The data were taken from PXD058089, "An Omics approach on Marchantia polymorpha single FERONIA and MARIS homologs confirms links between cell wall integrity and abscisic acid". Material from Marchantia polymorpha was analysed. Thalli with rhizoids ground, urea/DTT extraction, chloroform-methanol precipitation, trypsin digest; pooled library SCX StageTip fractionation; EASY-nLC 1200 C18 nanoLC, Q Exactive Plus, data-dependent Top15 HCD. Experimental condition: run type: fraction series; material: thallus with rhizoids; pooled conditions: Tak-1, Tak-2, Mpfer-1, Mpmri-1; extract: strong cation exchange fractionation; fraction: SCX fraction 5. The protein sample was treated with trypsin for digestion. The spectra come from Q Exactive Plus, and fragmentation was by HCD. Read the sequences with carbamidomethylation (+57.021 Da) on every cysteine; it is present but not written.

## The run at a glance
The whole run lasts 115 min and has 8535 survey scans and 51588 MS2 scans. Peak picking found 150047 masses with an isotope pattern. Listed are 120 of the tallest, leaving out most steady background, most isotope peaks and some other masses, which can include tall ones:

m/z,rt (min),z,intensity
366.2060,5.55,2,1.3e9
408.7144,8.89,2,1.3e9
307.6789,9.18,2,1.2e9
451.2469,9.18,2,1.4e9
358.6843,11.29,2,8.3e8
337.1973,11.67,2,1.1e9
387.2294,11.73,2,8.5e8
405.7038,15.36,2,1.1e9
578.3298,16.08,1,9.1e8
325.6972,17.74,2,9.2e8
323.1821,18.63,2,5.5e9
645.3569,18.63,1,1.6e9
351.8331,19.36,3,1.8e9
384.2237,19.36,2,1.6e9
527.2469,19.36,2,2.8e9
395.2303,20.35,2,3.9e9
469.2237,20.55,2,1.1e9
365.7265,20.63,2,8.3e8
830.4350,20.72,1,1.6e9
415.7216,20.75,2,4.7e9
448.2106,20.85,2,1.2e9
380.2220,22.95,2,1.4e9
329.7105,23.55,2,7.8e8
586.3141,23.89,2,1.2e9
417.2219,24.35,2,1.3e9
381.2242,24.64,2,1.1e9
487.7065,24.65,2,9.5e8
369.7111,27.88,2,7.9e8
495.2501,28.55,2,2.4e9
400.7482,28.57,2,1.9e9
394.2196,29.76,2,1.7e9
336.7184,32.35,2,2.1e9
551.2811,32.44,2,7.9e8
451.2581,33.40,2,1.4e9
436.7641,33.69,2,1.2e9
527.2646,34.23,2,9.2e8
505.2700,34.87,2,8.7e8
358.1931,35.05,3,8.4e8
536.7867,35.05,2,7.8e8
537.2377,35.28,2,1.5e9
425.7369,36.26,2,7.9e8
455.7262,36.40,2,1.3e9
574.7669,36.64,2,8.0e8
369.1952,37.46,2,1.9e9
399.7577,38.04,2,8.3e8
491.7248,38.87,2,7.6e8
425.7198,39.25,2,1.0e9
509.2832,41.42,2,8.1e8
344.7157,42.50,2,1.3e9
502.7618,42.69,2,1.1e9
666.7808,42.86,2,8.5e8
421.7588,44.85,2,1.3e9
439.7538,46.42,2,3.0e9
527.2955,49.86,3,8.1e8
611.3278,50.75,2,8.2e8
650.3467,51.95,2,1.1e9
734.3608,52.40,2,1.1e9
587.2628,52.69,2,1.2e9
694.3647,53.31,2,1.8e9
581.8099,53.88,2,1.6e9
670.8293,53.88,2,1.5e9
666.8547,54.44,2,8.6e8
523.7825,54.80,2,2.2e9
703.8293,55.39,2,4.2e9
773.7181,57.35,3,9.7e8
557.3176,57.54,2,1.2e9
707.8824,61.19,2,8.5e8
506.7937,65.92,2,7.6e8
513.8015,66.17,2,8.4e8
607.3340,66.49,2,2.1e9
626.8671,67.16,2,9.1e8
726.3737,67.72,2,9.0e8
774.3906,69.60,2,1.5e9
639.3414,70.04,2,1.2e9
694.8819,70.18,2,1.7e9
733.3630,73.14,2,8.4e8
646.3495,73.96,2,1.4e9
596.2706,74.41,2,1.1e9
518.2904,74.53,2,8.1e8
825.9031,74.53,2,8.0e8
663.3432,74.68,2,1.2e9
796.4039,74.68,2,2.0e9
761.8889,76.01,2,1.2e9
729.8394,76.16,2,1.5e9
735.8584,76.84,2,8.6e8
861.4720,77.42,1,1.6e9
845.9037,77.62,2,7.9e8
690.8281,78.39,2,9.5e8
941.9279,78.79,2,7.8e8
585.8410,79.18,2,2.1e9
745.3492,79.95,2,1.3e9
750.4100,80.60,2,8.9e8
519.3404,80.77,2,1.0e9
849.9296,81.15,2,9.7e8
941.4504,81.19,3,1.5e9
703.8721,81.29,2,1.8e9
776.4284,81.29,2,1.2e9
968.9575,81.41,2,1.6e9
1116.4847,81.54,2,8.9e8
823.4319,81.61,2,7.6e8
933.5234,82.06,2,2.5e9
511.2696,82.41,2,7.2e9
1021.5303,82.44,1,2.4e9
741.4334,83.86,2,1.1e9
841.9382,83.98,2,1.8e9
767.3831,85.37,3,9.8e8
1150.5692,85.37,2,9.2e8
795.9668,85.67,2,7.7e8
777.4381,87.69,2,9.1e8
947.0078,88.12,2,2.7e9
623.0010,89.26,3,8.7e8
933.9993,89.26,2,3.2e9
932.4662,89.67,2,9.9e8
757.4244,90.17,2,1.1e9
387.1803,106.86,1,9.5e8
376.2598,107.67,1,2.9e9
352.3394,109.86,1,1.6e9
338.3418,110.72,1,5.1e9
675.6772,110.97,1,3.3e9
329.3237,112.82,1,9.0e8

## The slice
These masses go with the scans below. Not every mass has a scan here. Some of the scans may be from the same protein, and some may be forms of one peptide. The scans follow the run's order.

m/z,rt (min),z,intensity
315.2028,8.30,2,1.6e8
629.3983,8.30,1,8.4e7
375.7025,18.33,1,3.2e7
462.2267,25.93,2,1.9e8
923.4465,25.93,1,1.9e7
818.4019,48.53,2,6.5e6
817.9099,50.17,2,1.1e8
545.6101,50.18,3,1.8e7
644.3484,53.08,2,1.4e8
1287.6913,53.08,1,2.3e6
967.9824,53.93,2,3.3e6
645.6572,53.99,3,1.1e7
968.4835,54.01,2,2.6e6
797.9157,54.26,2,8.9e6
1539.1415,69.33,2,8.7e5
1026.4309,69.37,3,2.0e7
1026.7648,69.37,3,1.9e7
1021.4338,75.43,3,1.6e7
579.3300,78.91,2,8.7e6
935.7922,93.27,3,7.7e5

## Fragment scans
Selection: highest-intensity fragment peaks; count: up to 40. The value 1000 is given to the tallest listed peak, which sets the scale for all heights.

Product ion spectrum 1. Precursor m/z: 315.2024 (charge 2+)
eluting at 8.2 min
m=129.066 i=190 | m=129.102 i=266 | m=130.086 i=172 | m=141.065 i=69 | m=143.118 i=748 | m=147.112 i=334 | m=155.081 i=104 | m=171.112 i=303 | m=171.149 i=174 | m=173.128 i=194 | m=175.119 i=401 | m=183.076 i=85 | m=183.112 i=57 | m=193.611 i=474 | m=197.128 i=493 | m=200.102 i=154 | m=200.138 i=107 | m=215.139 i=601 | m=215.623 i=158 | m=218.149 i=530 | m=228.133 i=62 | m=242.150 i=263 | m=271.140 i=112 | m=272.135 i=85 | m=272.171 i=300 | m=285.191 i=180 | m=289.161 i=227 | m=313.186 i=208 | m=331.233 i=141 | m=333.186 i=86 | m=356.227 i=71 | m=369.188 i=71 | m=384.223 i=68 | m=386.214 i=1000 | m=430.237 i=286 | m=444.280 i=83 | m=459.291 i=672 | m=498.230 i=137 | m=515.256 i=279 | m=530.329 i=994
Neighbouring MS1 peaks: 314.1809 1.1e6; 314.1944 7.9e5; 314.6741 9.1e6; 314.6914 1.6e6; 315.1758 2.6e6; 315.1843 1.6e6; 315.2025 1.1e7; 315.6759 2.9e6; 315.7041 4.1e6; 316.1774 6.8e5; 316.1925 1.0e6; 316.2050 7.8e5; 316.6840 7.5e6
Assigned peaks: 129.10 = y1-18, 130.09 = y1-17, 143.12 = a2, 147.11 = y1, 171.11 = b2, 200.10 = internal AGA, 200.14 = a3, 218.15 = y2, 228.13 = b3, 242.15 = internal GAI, 313.19 = internal AGAI, 331.23 = y3, 459.29 = y5, 530.33 = y6
Leading candidate: VAGAIAK, strong, 95%
Protein: glutamate synthase (ferredoxin) (AXG93_3217s1470, A0A176VWF3)

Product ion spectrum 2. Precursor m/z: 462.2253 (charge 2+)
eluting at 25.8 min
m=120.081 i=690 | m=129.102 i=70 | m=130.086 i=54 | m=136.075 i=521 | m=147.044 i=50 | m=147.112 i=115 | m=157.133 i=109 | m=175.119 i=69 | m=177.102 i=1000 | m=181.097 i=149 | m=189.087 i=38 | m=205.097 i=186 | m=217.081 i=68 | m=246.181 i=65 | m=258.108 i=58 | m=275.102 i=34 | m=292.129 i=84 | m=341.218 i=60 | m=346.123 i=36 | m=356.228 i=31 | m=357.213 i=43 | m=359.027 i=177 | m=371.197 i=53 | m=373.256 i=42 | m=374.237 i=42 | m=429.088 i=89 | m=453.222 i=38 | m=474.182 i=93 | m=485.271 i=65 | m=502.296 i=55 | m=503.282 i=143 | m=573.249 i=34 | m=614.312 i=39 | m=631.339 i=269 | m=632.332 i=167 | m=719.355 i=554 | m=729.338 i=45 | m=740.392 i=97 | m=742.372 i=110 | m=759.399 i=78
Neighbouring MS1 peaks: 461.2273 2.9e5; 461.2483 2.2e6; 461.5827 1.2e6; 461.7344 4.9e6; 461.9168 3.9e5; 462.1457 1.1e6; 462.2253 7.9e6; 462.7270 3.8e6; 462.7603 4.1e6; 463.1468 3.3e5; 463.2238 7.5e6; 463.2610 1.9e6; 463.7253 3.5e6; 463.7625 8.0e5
Assigned peaks: 120.08 = Imm-F, 129.10 = y1-18, 130.09 = y1-17, 147.11 = y1, 177.10 = a2, 189.09 = internal SE-28, 205.10 = b2, 217.08 = internal SE, 246.18 = y2, 258.11 = internal EQ, 292.13 = b3, 346.12 = internal SEE, 356.23 = y3-18, 357.21 = y3-17, 374.24 = y3, 453.22 = prec-18(2+), 474.18 = internal SEEQ, 485.27 = y4-18, 503.28 = y4, 614.31 = y5-18, 719.36 = y6
Leading candidate: GFSEEQVK, very strong, 99%
Protein: glutamate synthase (ferredoxin) (AXG93_3217s1470, A0A176VWF3)

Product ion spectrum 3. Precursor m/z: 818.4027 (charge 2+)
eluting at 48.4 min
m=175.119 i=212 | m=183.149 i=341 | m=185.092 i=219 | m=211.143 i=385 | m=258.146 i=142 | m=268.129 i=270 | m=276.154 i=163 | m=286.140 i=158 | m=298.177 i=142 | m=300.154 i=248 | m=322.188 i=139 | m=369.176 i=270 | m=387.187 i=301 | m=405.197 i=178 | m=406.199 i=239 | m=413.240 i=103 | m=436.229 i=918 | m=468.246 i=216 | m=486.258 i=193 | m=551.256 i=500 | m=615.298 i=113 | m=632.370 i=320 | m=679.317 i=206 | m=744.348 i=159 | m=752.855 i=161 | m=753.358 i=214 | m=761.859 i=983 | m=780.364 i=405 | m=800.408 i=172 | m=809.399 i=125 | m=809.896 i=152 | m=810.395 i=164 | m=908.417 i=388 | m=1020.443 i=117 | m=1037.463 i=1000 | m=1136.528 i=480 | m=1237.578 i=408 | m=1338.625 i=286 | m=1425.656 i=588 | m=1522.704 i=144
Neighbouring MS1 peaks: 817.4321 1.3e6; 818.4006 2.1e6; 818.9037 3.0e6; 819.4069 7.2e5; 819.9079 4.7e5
Assigned peaks: 175.12 = y1, 183.15 = a2, 185.09 = internal PS, 211.14 = b2, 268.13 = internal PST-18, 286.14 = internal PST, 298.18 = b3, 322.19 = y2, 387.19 = internal PSTT, 436.23 = y3, 486.26 = internal PSTTV, 551.26 = y4, 615.30 = internal PSTTVE, 679.32 = y5, 752.86 = y13-18(2+), 753.36 = y13-18(2+) M+1, 761.86 = y13(2+), 780.36 = y6, 809.40 = prec-18(2+), 809.90 = prec-18(2+) M+1, 810.40 = prec-18(2+) M+2, 908.42 = y7, 1020.44 = y8-17, 1037.46 = y8, 1136.53 = y9, 1237.58 = y10, 1338.63 = y11, 1425.66 = y12, 1522.70 = y13
Leading candidate: IPSTTVEQTQN[Deamidated]NFR, strong, 90%; or IPSTTVEQTQNN[Deamidated]FR, very weak, 5%
The site of the modification is ambiguous.
Protein: glutamate synthase (ferredoxin) (AXG93_3217s1470, A0A176VWF3)

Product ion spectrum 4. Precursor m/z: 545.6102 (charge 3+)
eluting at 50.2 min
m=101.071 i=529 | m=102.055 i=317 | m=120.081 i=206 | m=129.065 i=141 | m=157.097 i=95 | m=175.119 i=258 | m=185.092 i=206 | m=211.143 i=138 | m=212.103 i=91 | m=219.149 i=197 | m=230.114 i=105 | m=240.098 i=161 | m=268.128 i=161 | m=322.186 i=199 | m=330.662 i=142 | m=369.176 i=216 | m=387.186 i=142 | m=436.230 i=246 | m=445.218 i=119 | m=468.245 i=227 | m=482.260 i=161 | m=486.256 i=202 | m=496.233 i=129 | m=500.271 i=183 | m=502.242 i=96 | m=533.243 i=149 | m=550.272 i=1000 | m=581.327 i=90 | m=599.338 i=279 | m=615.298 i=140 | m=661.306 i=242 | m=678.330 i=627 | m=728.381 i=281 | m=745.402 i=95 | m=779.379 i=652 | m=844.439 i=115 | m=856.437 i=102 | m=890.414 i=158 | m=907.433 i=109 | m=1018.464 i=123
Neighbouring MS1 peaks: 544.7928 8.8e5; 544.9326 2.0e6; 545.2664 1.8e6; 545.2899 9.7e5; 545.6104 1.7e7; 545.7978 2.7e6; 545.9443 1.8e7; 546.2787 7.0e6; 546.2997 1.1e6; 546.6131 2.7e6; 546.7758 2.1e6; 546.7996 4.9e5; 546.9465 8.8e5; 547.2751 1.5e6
Relative to scan 3, the neutral mass is about 0.98 Da lighter. Shared peaks include that scan's b2, y1, y2 and y3. Moved by the same mass: that scan's y4 to 550.27, y5 to 678.33, y6 to 779.38, y7 to 907.43.
Assigned peaks: 101.07 = Imm-Q, 102.06 = Imm-E, 120.08 = Imm-F, 157.10 = internal PS-28, 175.12 = y1, 185.09 = internal PS, 211.14 = b2, 212.10 = internal QT-18, 230.11 = internal QT, 322.19 = y2, 387.19 = internal PSTT, 436.23 = y3, 445.22 = y7-18(2+), 482.26 = b5-18, 486.26 = internal PSTTV, 500.27 = b5, 533.24 = y4-17, 550.27 = y4, 581.33 = b6-18, 599.34 = b6, 615.30 = internal PSTTVE, 661.31 = y5-17, 678.33 = y5, 728.38 = b7, 779.38 = y6, 856.44 = b8, 890.41 = y7-17, 907.43 = y7, 1018.46 = y8-18
Leading candidate: IPSTTVEQTQNNFR, very strong, 98%
Protein: glutamate synthase (ferredoxin) (AXG93_3217s1470, A0A176VWF3)

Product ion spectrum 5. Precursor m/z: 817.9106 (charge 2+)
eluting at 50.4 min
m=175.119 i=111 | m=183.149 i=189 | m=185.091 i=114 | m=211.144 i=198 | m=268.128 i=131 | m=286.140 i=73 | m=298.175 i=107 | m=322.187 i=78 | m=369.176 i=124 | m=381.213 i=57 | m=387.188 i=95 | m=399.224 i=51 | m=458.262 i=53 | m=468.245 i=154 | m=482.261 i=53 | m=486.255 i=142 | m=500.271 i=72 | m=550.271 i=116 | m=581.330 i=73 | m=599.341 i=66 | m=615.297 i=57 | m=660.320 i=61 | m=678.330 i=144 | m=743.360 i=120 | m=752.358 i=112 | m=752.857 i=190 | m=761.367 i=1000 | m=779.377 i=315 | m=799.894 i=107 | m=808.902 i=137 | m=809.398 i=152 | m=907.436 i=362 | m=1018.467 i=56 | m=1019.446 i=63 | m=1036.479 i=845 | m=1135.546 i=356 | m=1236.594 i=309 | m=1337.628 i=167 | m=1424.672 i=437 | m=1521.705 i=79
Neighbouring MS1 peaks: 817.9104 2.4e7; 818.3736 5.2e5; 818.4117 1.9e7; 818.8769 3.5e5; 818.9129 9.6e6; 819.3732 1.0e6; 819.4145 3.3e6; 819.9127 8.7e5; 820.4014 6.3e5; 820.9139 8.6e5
Same neutral mass as scan 4, in a different charge state and at about the same time. Recurring here: that scan's b5, b6, y1, y2, y4, y5, y6 and y7.
Assigned peaks: 175.12 = y1, 183.15 = a2, 185.09 = internal PS, 211.14 = b2, 268.13 = internal PST-18, 286.14 = internal PST, 298.18 = b3, 322.19 = y2, 381.21 = b4-18, 387.19 = internal PSTT, 399.22 = b4, 482.26 = b5-18, 486.26 = internal PSTTV, 500.27 = b5, 550.27 = y4, 581.33 = b6-18, 599.34 = b6, 615.30 = internal PSTTVE, 660.32 = y11-18(2+), 678.33 = y5, 752.36 = y13-18(2+), 752.86 = y13-17(2+), 761.37 = y13(2+), 779.38 = y6, 808.90 = prec-18(2+), 809.40 = prec-17(2+), 907.44 = y7, 1018.47 = y8-18, 1019.45 = y8-17, 1036.48 = y8, 1135.55 = y9, 1236.59 = y10, 1424.67 = y12
Leading candidate: IPSTTVEQTQNNFR, very strong, 99%
Protein: glutamate synthase (ferredoxin) (AXG93_3217s1470, A0A176VWF3)

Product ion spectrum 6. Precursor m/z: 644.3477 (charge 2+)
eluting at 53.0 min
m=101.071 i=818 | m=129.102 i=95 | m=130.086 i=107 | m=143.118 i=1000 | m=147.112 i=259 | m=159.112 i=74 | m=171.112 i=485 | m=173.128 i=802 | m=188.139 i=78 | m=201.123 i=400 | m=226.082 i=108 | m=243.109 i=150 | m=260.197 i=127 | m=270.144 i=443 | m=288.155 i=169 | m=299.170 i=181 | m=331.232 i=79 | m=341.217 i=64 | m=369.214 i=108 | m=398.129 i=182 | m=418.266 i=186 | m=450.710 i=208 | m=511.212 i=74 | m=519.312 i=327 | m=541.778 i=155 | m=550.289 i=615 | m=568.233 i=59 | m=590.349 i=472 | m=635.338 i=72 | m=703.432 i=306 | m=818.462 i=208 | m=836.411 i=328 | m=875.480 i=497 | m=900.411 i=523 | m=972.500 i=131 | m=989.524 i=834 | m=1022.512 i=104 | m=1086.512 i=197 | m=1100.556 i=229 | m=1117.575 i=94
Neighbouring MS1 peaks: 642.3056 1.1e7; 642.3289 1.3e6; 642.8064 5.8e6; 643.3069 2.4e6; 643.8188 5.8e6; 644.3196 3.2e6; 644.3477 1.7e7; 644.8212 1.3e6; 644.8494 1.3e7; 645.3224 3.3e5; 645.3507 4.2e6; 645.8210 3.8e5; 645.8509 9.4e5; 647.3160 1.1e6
Assigned peaks: 101.07 = Imm-Q, 129.10 = y1-18, 130.09 = y1-17, 143.12 = a2, 147.11 = y1, 171.11 = b2, 243.11 = internal QN, 260.20 = y2, 299.17 = b3, 331.23 = y3, 418.27 = y4, 519.31 = y5, 550.29 = y11-18(2+), 568.23 = b6-17, 590.35 = y6, 635.34 = prec-18(2+), 703.43 = y7, 818.46 = y8, 875.48 = y9, 972.50 = y10-17, 989.52 = y10, 1100.56 = y11-17, 1117.58 = y11
Leading candidate: GLQNGDLATSAIK, very strong, 99%
Protein: glutamate synthase (ferredoxin) (AXG93_3217s1470, A0A176VWF3)

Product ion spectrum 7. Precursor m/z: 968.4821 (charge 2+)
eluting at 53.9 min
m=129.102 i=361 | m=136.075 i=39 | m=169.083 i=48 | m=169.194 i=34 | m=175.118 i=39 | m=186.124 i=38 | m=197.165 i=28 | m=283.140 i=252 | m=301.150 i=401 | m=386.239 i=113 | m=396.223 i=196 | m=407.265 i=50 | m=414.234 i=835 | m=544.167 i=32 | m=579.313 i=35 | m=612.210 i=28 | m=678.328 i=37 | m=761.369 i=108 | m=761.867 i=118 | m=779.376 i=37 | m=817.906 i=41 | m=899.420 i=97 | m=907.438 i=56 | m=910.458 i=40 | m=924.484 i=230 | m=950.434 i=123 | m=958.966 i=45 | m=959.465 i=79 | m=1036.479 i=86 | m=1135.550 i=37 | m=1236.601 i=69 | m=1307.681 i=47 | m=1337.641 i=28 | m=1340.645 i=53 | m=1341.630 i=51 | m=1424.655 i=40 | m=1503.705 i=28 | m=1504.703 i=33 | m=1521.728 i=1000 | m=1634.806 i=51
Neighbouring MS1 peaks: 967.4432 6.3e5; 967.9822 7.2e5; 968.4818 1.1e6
Assigned peaks: 175.12 = y1, 186.12 = internal GK, 283.14 = b3-18, 301.15 = b3, 386.24 = a4, 396.22 = b4-18, 414.23 = b4, 678.33 = y5, 761.37 = y13(2+), 761.87 = y13(2+) M+1, 779.38 = y6, 817.91 = y14(2+), 907.44 = y7, 910.46 = y16(2+), 958.97 = prec-18(2+), 959.47 = prec-17(2+), 1036.48 = y8, 1135.55 = y9, 1236.60 = y10, 1337.64 = y11, 1424.66 = y12, 1503.71 = y13-18, 1504.70 = y13-17, 1521.73 = y13, 1634.81 = y14
Leading candidate: N[Deamidated]GKIPSTTVEQTQNNFR selected as M+1, strong, 90%
Protein: glutamate synthase (ferredoxin) (AXG93_3217s1470, A0A176VWF3)

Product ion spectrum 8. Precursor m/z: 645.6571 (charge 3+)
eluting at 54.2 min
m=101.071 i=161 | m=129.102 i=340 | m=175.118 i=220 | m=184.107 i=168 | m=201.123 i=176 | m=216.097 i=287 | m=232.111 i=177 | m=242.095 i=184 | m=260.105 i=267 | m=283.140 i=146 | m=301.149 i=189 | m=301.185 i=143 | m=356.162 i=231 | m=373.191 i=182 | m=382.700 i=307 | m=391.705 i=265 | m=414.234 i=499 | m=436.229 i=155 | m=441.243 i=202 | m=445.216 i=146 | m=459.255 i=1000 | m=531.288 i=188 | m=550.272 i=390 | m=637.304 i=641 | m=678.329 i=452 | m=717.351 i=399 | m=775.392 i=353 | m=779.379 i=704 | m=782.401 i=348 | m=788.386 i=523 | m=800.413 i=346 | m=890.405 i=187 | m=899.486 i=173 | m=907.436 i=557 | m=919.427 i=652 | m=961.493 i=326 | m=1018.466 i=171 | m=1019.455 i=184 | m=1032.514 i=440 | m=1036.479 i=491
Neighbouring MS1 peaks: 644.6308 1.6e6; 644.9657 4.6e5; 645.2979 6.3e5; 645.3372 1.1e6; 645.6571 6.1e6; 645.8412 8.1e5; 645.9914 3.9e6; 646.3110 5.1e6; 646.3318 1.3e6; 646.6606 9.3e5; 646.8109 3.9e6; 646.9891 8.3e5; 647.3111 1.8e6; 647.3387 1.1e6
Relative to scan 4, this peptide measures about 300.14 Da heavier. Recurring here: scan 4's y1, y3, y4, y5, y6 and y7. Shifted by that mass: scan 4's b5 to 800.41 (b8 here), b6 to 899.49 (b9 here).
Assigned peaks: 101.07 = Imm-Q, 175.12 = y1, 201.12 = internal TV, 283.14 = b3-18, 301.15 = b3, 391.71 = b8-18(2+), 414.23 = b4, 436.23 = y3, 441.24 = b9-18(2+), 445.22 = y7-18(2+), 550.27 = y4, 678.33 = y5, 779.38 = y6, 782.40 = b8-18, 800.41 = b8, 890.41 = y7-17, 899.49 = b9, 907.44 = y7, 1018.47 = y8-18, 1019.46 = y8-17, 1036.48 = y8
Leading candidate: N[Deamidated]GKIPSTTVEQTQNNFR, strong, 95%
Protein: glutamate synthase (ferredoxin) (AXG93_3217s1470, A0A176VWF3)

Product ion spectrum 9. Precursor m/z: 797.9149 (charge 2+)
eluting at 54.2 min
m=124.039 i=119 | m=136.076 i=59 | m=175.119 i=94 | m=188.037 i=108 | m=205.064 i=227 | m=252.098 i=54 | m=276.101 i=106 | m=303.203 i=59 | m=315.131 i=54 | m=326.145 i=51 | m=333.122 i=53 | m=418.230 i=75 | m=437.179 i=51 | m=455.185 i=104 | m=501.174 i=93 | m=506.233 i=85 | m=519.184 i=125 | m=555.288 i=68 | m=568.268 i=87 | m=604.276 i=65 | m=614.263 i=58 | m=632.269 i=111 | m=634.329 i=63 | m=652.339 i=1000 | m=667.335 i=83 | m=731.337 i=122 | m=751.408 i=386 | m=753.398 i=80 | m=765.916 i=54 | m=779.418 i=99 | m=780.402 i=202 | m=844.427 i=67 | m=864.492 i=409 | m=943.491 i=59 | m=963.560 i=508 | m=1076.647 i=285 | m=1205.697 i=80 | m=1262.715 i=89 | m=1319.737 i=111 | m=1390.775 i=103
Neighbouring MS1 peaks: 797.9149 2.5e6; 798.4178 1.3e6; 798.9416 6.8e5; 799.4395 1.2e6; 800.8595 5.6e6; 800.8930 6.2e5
Assigned peaks: 205.06 = b2, 276.10 = b3, 303.20 = y3, 315.13 = internal AGGE, 326.15 = b5-64, 333.12 = b4, 418.23 = y4, 455.19 = b6-64, 501.17 = b6-18, 506.23 = internal PHDGV, 519.18 = b6, 555.29 = y5, 568.27 = b7-64, 604.28 = a7, 614.26 = b7-18, 632.27 = b7, 634.33 = y6-18, 652.34 = y6, 731.34 = b8, 751.41 = y7, 765.92 = prec-64(2+), 844.43 = b9, 864.49 = y8, 943.49 = b10, 963.56 = y9, 1076.65 = y10, 1205.70 = y11, 1262.72 = y12, 1319.74 = y13, 1390.78 = y14
Leading candidate: GM[Oxidation]AGGEIVIVPHDGVK, very strong, 99%
Protein: glutamate synthase (ferredoxin) (AXG93_3217s1470, A0A176VWF3)

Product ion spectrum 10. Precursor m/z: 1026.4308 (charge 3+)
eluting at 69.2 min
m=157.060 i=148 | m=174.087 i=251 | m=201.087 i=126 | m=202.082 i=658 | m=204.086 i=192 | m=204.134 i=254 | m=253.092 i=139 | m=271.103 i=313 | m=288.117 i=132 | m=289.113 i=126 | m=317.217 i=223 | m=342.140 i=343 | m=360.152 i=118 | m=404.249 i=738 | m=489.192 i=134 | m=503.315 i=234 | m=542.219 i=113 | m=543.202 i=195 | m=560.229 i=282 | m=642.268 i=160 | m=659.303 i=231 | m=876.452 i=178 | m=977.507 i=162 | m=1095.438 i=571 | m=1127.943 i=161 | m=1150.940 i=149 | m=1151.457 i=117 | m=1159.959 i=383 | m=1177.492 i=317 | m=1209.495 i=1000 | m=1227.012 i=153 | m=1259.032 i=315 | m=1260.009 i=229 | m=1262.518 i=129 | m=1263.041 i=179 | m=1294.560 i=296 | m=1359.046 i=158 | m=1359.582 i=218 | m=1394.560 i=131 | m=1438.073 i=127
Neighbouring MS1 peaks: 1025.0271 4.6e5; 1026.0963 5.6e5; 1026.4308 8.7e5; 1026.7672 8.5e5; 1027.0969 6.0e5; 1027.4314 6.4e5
Assigned peaks: 174.09 = a2, 201.09 = internal AE, 202.08 = b2, 204.13 = y2, 253.09 = internal DH, 271.10 = b3-18, 288.12 = internal SAE, 289.11 = b3, 317.22 = y3, 342.14 = b4-18, 360.15 = b4, 404.25 = y4, 489.19 = b5, 503.32 = y5, 542.22 = b6-18, 543.20 = b6-17, 560.23 = b6, 642.27 = b7-17, 659.30 = b7, 876.45 = y9, 977.51 = y10, 1095.44 = y20(2+), 1150.94 = y21-18(2+), 1151.46 = y21-17(2+), 1159.96 = y21(2+), 1177.49 = y22-64(2+), 1209.50 = y22(2+), 1259.03 = y23(2+), 1294.56 = y24(2+), 1359.05 = y25(2+)
Leading candidate: NSSAEAVVEGCGDHSCEYM[Oxidation]TGGCVVSLGK selected as M+1, strong, 95%
Protein: glutamate synthase (ferredoxin) (AXG93_3217s1470, A0A176VWF3)

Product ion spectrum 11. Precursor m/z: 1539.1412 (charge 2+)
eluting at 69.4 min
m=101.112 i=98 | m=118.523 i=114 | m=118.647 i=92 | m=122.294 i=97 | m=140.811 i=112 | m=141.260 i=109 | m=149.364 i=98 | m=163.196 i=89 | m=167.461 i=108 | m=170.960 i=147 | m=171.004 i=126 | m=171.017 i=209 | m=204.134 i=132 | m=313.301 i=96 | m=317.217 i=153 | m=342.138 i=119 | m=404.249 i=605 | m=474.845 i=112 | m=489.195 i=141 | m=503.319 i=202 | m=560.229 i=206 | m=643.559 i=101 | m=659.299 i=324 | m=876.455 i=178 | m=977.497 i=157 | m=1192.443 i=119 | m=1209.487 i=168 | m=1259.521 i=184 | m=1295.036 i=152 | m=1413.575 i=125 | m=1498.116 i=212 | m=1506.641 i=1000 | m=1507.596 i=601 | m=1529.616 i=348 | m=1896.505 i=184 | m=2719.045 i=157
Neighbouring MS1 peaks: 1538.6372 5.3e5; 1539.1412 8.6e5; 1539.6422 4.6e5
Assigned peaks: 204.13 = y2, 317.22 = y3, 342.14 = b4-18, 404.25 = y4, 489.20 = b5, 503.32 = y5, 560.23 = b6, 659.30 = b7, 876.46 = y9, 977.50 = y10, 1209.49 = y22(2+), 1413.58 = b14, 1506.64 = prec-64(2+), 1529.62 = prec-18(2+)
Leading candidate: NSSAEAVVEGCGDHSCEYM[Oxidation]TGGCVVSLGK selected as M+1, strong, 90%
Protein: glutamate synthase (ferredoxin) (AXG93_3217s1470, A0A176VWF3)

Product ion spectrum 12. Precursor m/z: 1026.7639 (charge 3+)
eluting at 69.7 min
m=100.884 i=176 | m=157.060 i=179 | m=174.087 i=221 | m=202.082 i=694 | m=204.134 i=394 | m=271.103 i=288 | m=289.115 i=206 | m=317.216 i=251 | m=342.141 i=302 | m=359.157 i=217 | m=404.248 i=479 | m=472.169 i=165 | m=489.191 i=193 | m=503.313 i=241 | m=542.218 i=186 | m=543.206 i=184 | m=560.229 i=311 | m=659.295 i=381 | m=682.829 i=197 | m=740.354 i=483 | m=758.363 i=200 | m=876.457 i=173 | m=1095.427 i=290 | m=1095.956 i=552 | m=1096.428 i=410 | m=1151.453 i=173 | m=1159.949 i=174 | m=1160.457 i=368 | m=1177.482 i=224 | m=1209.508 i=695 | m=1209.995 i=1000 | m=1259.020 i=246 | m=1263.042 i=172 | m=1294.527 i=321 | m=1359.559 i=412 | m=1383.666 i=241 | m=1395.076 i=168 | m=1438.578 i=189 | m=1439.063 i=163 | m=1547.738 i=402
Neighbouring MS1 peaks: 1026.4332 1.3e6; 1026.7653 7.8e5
Assigned peaks: 174.09 = a2, 202.08 = b2, 204.13 = y2, 271.10 = b3-18, 289.12 = b3, 317.22 = y3, 342.14 = b4-18, 404.25 = y4, 472.17 = b5-17, 489.19 = b5, 503.31 = y5, 542.22 = b6-18, 543.21 = b6-17, 560.23 = b6, 659.30 = b7, 740.35 = b8-18, 758.36 = b8, 876.46 = y9, 1095.43 = y20(2+), 1151.45 = y21-17(2+), 1159.95 = y21(2+), 1160.46 = y21(2+) M+1, 1177.48 = y22-64(2+), 1209.51 = y22(2+), 1259.02 = y23(2+), 1294.53 = y24(2+)
Leading candidate: NSSAEAVVEGCGDHSCEYM[Oxidation]TGGCVVSLGK selected as M+2, strong, 90%
Protein: glutamate synthase (ferredoxin) (AXG93_3217s1470, A0A176VWF3)

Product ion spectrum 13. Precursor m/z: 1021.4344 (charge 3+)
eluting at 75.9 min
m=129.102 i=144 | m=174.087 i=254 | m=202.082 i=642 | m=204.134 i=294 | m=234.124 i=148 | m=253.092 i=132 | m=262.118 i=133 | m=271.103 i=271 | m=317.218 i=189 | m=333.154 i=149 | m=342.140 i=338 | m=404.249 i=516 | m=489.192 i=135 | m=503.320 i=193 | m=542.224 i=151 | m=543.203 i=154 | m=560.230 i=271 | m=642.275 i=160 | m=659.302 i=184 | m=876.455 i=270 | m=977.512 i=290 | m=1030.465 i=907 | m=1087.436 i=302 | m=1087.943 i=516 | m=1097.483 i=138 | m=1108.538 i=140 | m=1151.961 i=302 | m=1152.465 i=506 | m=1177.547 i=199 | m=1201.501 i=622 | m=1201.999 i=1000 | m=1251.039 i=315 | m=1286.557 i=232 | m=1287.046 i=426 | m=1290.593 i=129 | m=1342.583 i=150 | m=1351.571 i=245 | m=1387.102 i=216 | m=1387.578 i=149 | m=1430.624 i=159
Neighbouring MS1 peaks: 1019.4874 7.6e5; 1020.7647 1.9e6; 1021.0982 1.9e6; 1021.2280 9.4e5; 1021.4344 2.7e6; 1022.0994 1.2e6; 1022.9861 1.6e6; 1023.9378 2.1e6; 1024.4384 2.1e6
Assigned peaks: 129.10 = y1-18, 174.09 = a2, 202.08 = b2, 204.13 = y2, 253.09 = internal DH, 271.10 = b3-18, 317.22 = y3, 342.14 = b4-18, 404.25 = y4, 489.19 = b5, 503.32 = y5, 542.22 = b6-18, 543.20 = b6-17, 560.23 = b6, 642.28 = b7-17, 659.30 = b7, 876.46 = y9, 977.51 = y10, 1087.44 = y20(2+), 1087.94 = y20(2+) M+1, 1108.54 = y11, 1151.96 = y21(2+), 1152.47 = y21(2+) M+1, 1201.50 = y22(2+), 1202.00 = y22(2+) M+1, 1251.04 = y23(2+), 1286.56 = y24(2+), 1342.58 = y25-17(2+)
Leading candidate: NSSAEAVVEGCGDHSCEYMTGGCVVSLGK selected as M+2, strong, 90%
Protein: glutamate synthase (ferredoxin) (AXG93_3217s1470, A0A176VWF3)

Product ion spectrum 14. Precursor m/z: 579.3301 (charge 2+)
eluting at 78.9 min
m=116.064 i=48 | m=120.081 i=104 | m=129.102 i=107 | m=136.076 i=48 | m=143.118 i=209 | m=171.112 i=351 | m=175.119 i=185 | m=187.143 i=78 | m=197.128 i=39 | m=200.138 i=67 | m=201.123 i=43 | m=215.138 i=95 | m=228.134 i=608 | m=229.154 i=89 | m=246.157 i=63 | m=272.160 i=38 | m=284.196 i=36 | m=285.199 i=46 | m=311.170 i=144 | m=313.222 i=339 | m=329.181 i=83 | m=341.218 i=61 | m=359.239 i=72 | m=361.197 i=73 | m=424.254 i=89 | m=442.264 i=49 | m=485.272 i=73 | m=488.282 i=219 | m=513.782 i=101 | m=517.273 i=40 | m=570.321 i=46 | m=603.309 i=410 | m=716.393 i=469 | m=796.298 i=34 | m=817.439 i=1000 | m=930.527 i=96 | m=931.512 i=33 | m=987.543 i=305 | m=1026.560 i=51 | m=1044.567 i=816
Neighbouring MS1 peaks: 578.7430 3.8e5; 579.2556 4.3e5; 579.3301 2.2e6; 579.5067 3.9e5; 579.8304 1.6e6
Assigned peaks: 143.12 = a2, 171.11 = b2, 175.12 = y1, 187.14 = internal LT-28, 197.13 = internal LT-18, 200.14 = a3, 215.14 = internal LT, 228.13 = b3, 246.16 = y2, 272.16 = internal GLT, 313.22 = a4, 329.18 = internal GGLT, 341.22 = b4, 359.24 = y3, 424.25 = b5-18, 442.26 = b5, 485.27 = y9-18(2+), 488.28 = y4, 513.78 = y10-18(2+), 570.32 = prec-18(2+), 603.31 = y5, 716.39 = y6, 817.44 = y7, 930.53 = y8, 987.54 = y9, 1026.56 = y10-18, 1044.57 = y10
Leading candidate: IGGLTLDELAR, very strong, 99%
Protein: glutamate synthase (ferredoxin) (AXG93_3217s1470, A0A176VWF3)

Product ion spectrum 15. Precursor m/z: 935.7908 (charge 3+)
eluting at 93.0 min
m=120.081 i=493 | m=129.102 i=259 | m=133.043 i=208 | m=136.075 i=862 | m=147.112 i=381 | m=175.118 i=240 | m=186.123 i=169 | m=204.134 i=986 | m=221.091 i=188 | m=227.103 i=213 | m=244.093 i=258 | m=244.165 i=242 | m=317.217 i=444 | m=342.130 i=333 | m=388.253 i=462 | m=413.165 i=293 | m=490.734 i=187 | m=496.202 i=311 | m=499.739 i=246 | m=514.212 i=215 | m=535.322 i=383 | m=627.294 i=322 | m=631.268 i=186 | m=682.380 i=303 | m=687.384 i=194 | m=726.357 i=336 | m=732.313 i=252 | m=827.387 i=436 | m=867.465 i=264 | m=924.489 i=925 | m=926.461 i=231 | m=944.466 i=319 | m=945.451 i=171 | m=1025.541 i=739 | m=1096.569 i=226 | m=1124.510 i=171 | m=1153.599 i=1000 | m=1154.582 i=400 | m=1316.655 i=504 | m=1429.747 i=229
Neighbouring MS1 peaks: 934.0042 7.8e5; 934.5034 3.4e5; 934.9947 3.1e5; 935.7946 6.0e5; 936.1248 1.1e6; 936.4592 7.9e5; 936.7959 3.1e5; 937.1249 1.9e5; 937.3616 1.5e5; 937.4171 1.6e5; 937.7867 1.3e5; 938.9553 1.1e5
Assigned peaks: 120.08 = Imm-F, 129.10 = y1-18, 133.04 = Imm-C(cam), 136.08 = Imm-Y, 147.11 = y1, 186.12 = y2-18, 204.13 = y2, 221.09 = internal YG, 227.10 = internal PE, 317.22 = y3, 342.13 = internal PED, 388.25 = y4, 413.17 = internal APED, 514.21 = internal PEDAT, 535.32 = y5, 627.29 = internal PEDATI, 631.27 = b6, 682.38 = y6, 732.31 = b7, 827.39 = b8-18, 867.47 = y8, 924.49 = y9, 926.46 = b9-18, 944.47 = b9, 1025.54 = y10, 1096.57 = y11, 1153.60 = y12, 1316.66 = y13, 1429.75 = y14
Leading candidate: FAPEDATIVGNTCLYGATGGQFFALGK, very strong, 99%
Protein: glutamate synthase (ferredoxin) (AXG93_3217s1470, A0A176VWF3)

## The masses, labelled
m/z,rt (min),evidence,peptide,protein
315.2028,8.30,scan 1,VAGAIAK,glutamate synthase (ferredoxin) (A0A176VWF3)
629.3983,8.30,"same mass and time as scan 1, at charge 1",VAGAIAK,glutamate synthase (ferredoxin) (A0A176VWF3)
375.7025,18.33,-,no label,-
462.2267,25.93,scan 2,GFSEEQVK,glutamate synthase (ferredoxin) (A0A176VWF3)
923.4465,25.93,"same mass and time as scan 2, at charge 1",GFSEEQVK,glutamate synthase (ferredoxin) (A0A176VWF3)
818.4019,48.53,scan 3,IPSTTVEQTQN[Deamidated]NFR (site uncertain),glutamate synthase (ferredoxin) (A0A176VWF3)
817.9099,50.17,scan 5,IPSTTVEQTQNNFR,glutamate synthase (ferredoxin) (A0A176VWF3)
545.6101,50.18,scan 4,IPSTTVEQTQNNFR,glutamate synthase (ferredoxin) (A0A176VWF3)
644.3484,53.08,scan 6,GLQNGDLATSAIK,glutamate synthase (ferredoxin) (A0A176VWF3)
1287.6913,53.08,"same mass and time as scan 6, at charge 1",GLQNGDLATSAIK,glutamate synthase (ferredoxin) (A0A176VWF3)
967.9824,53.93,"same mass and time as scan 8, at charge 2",N[Deamidated]GKIPSTTVEQTQNNFR,glutamate synthase (ferredoxin) (A0A176VWF3)
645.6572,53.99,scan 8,N[Deamidated]GKIPSTTVEQTQNNFR,glutamate synthase (ferredoxin) (A0A176VWF3)
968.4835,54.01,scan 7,N[Deamidated]GKIPSTTVEQTQNNFR selected as M+1,glutamate synthase (ferredoxin) (A0A176VWF3)
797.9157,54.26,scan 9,GM[Oxidation]AGGEIVIVPHDGVK,glutamate synthase (ferredoxin) (A0A176VWF3)
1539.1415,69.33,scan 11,NSSAEAVVEGCGDHSCEYM[Oxidation]TGGCVVSLGK selected as M+1,glutamate synthase (ferredoxin) (A0A176VWF3)
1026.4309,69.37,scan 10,NSSAEAVVEGCGDHSCEYM[Oxidation]TGGCVVSLGK selected as M+1,glutamate synthase (ferredoxin) (A0A176VWF3)
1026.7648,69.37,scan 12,NSSAEAVVEGCGDHSCEYM[Oxidation]TGGCVVSLGK selected as M+2,glutamate synthase (ferredoxin) (A0A176VWF3)
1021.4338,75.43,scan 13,NSSAEAVVEGCGDHSCEYMTGGCVVSLGK selected as M+2,glutamate synthase (ferredoxin) (A0A176VWF3)
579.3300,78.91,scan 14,IGGLTLDELAR,glutamate synthase (ferredoxin) (A0A176VWF3)
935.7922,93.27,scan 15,FAPEDATIVGNTCLYGATGGQFFALGK,glutamate synthase (ferredoxin) (A0A176VWF3)

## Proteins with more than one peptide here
- Scans 1, 2, 3, 4, 5, 6, 7, 8, 9, 10, 11, 12, 13, 14 and 15: 9 peptides of glutamate synthase (ferredoxin) (AXG93_3217s1470, A0A176VWF3). These scans cover residues 819-835, 884-894, 903-910, 1052-1064, 1405-1411, 1456-1498 and 1507-1535 of its 1641 residues.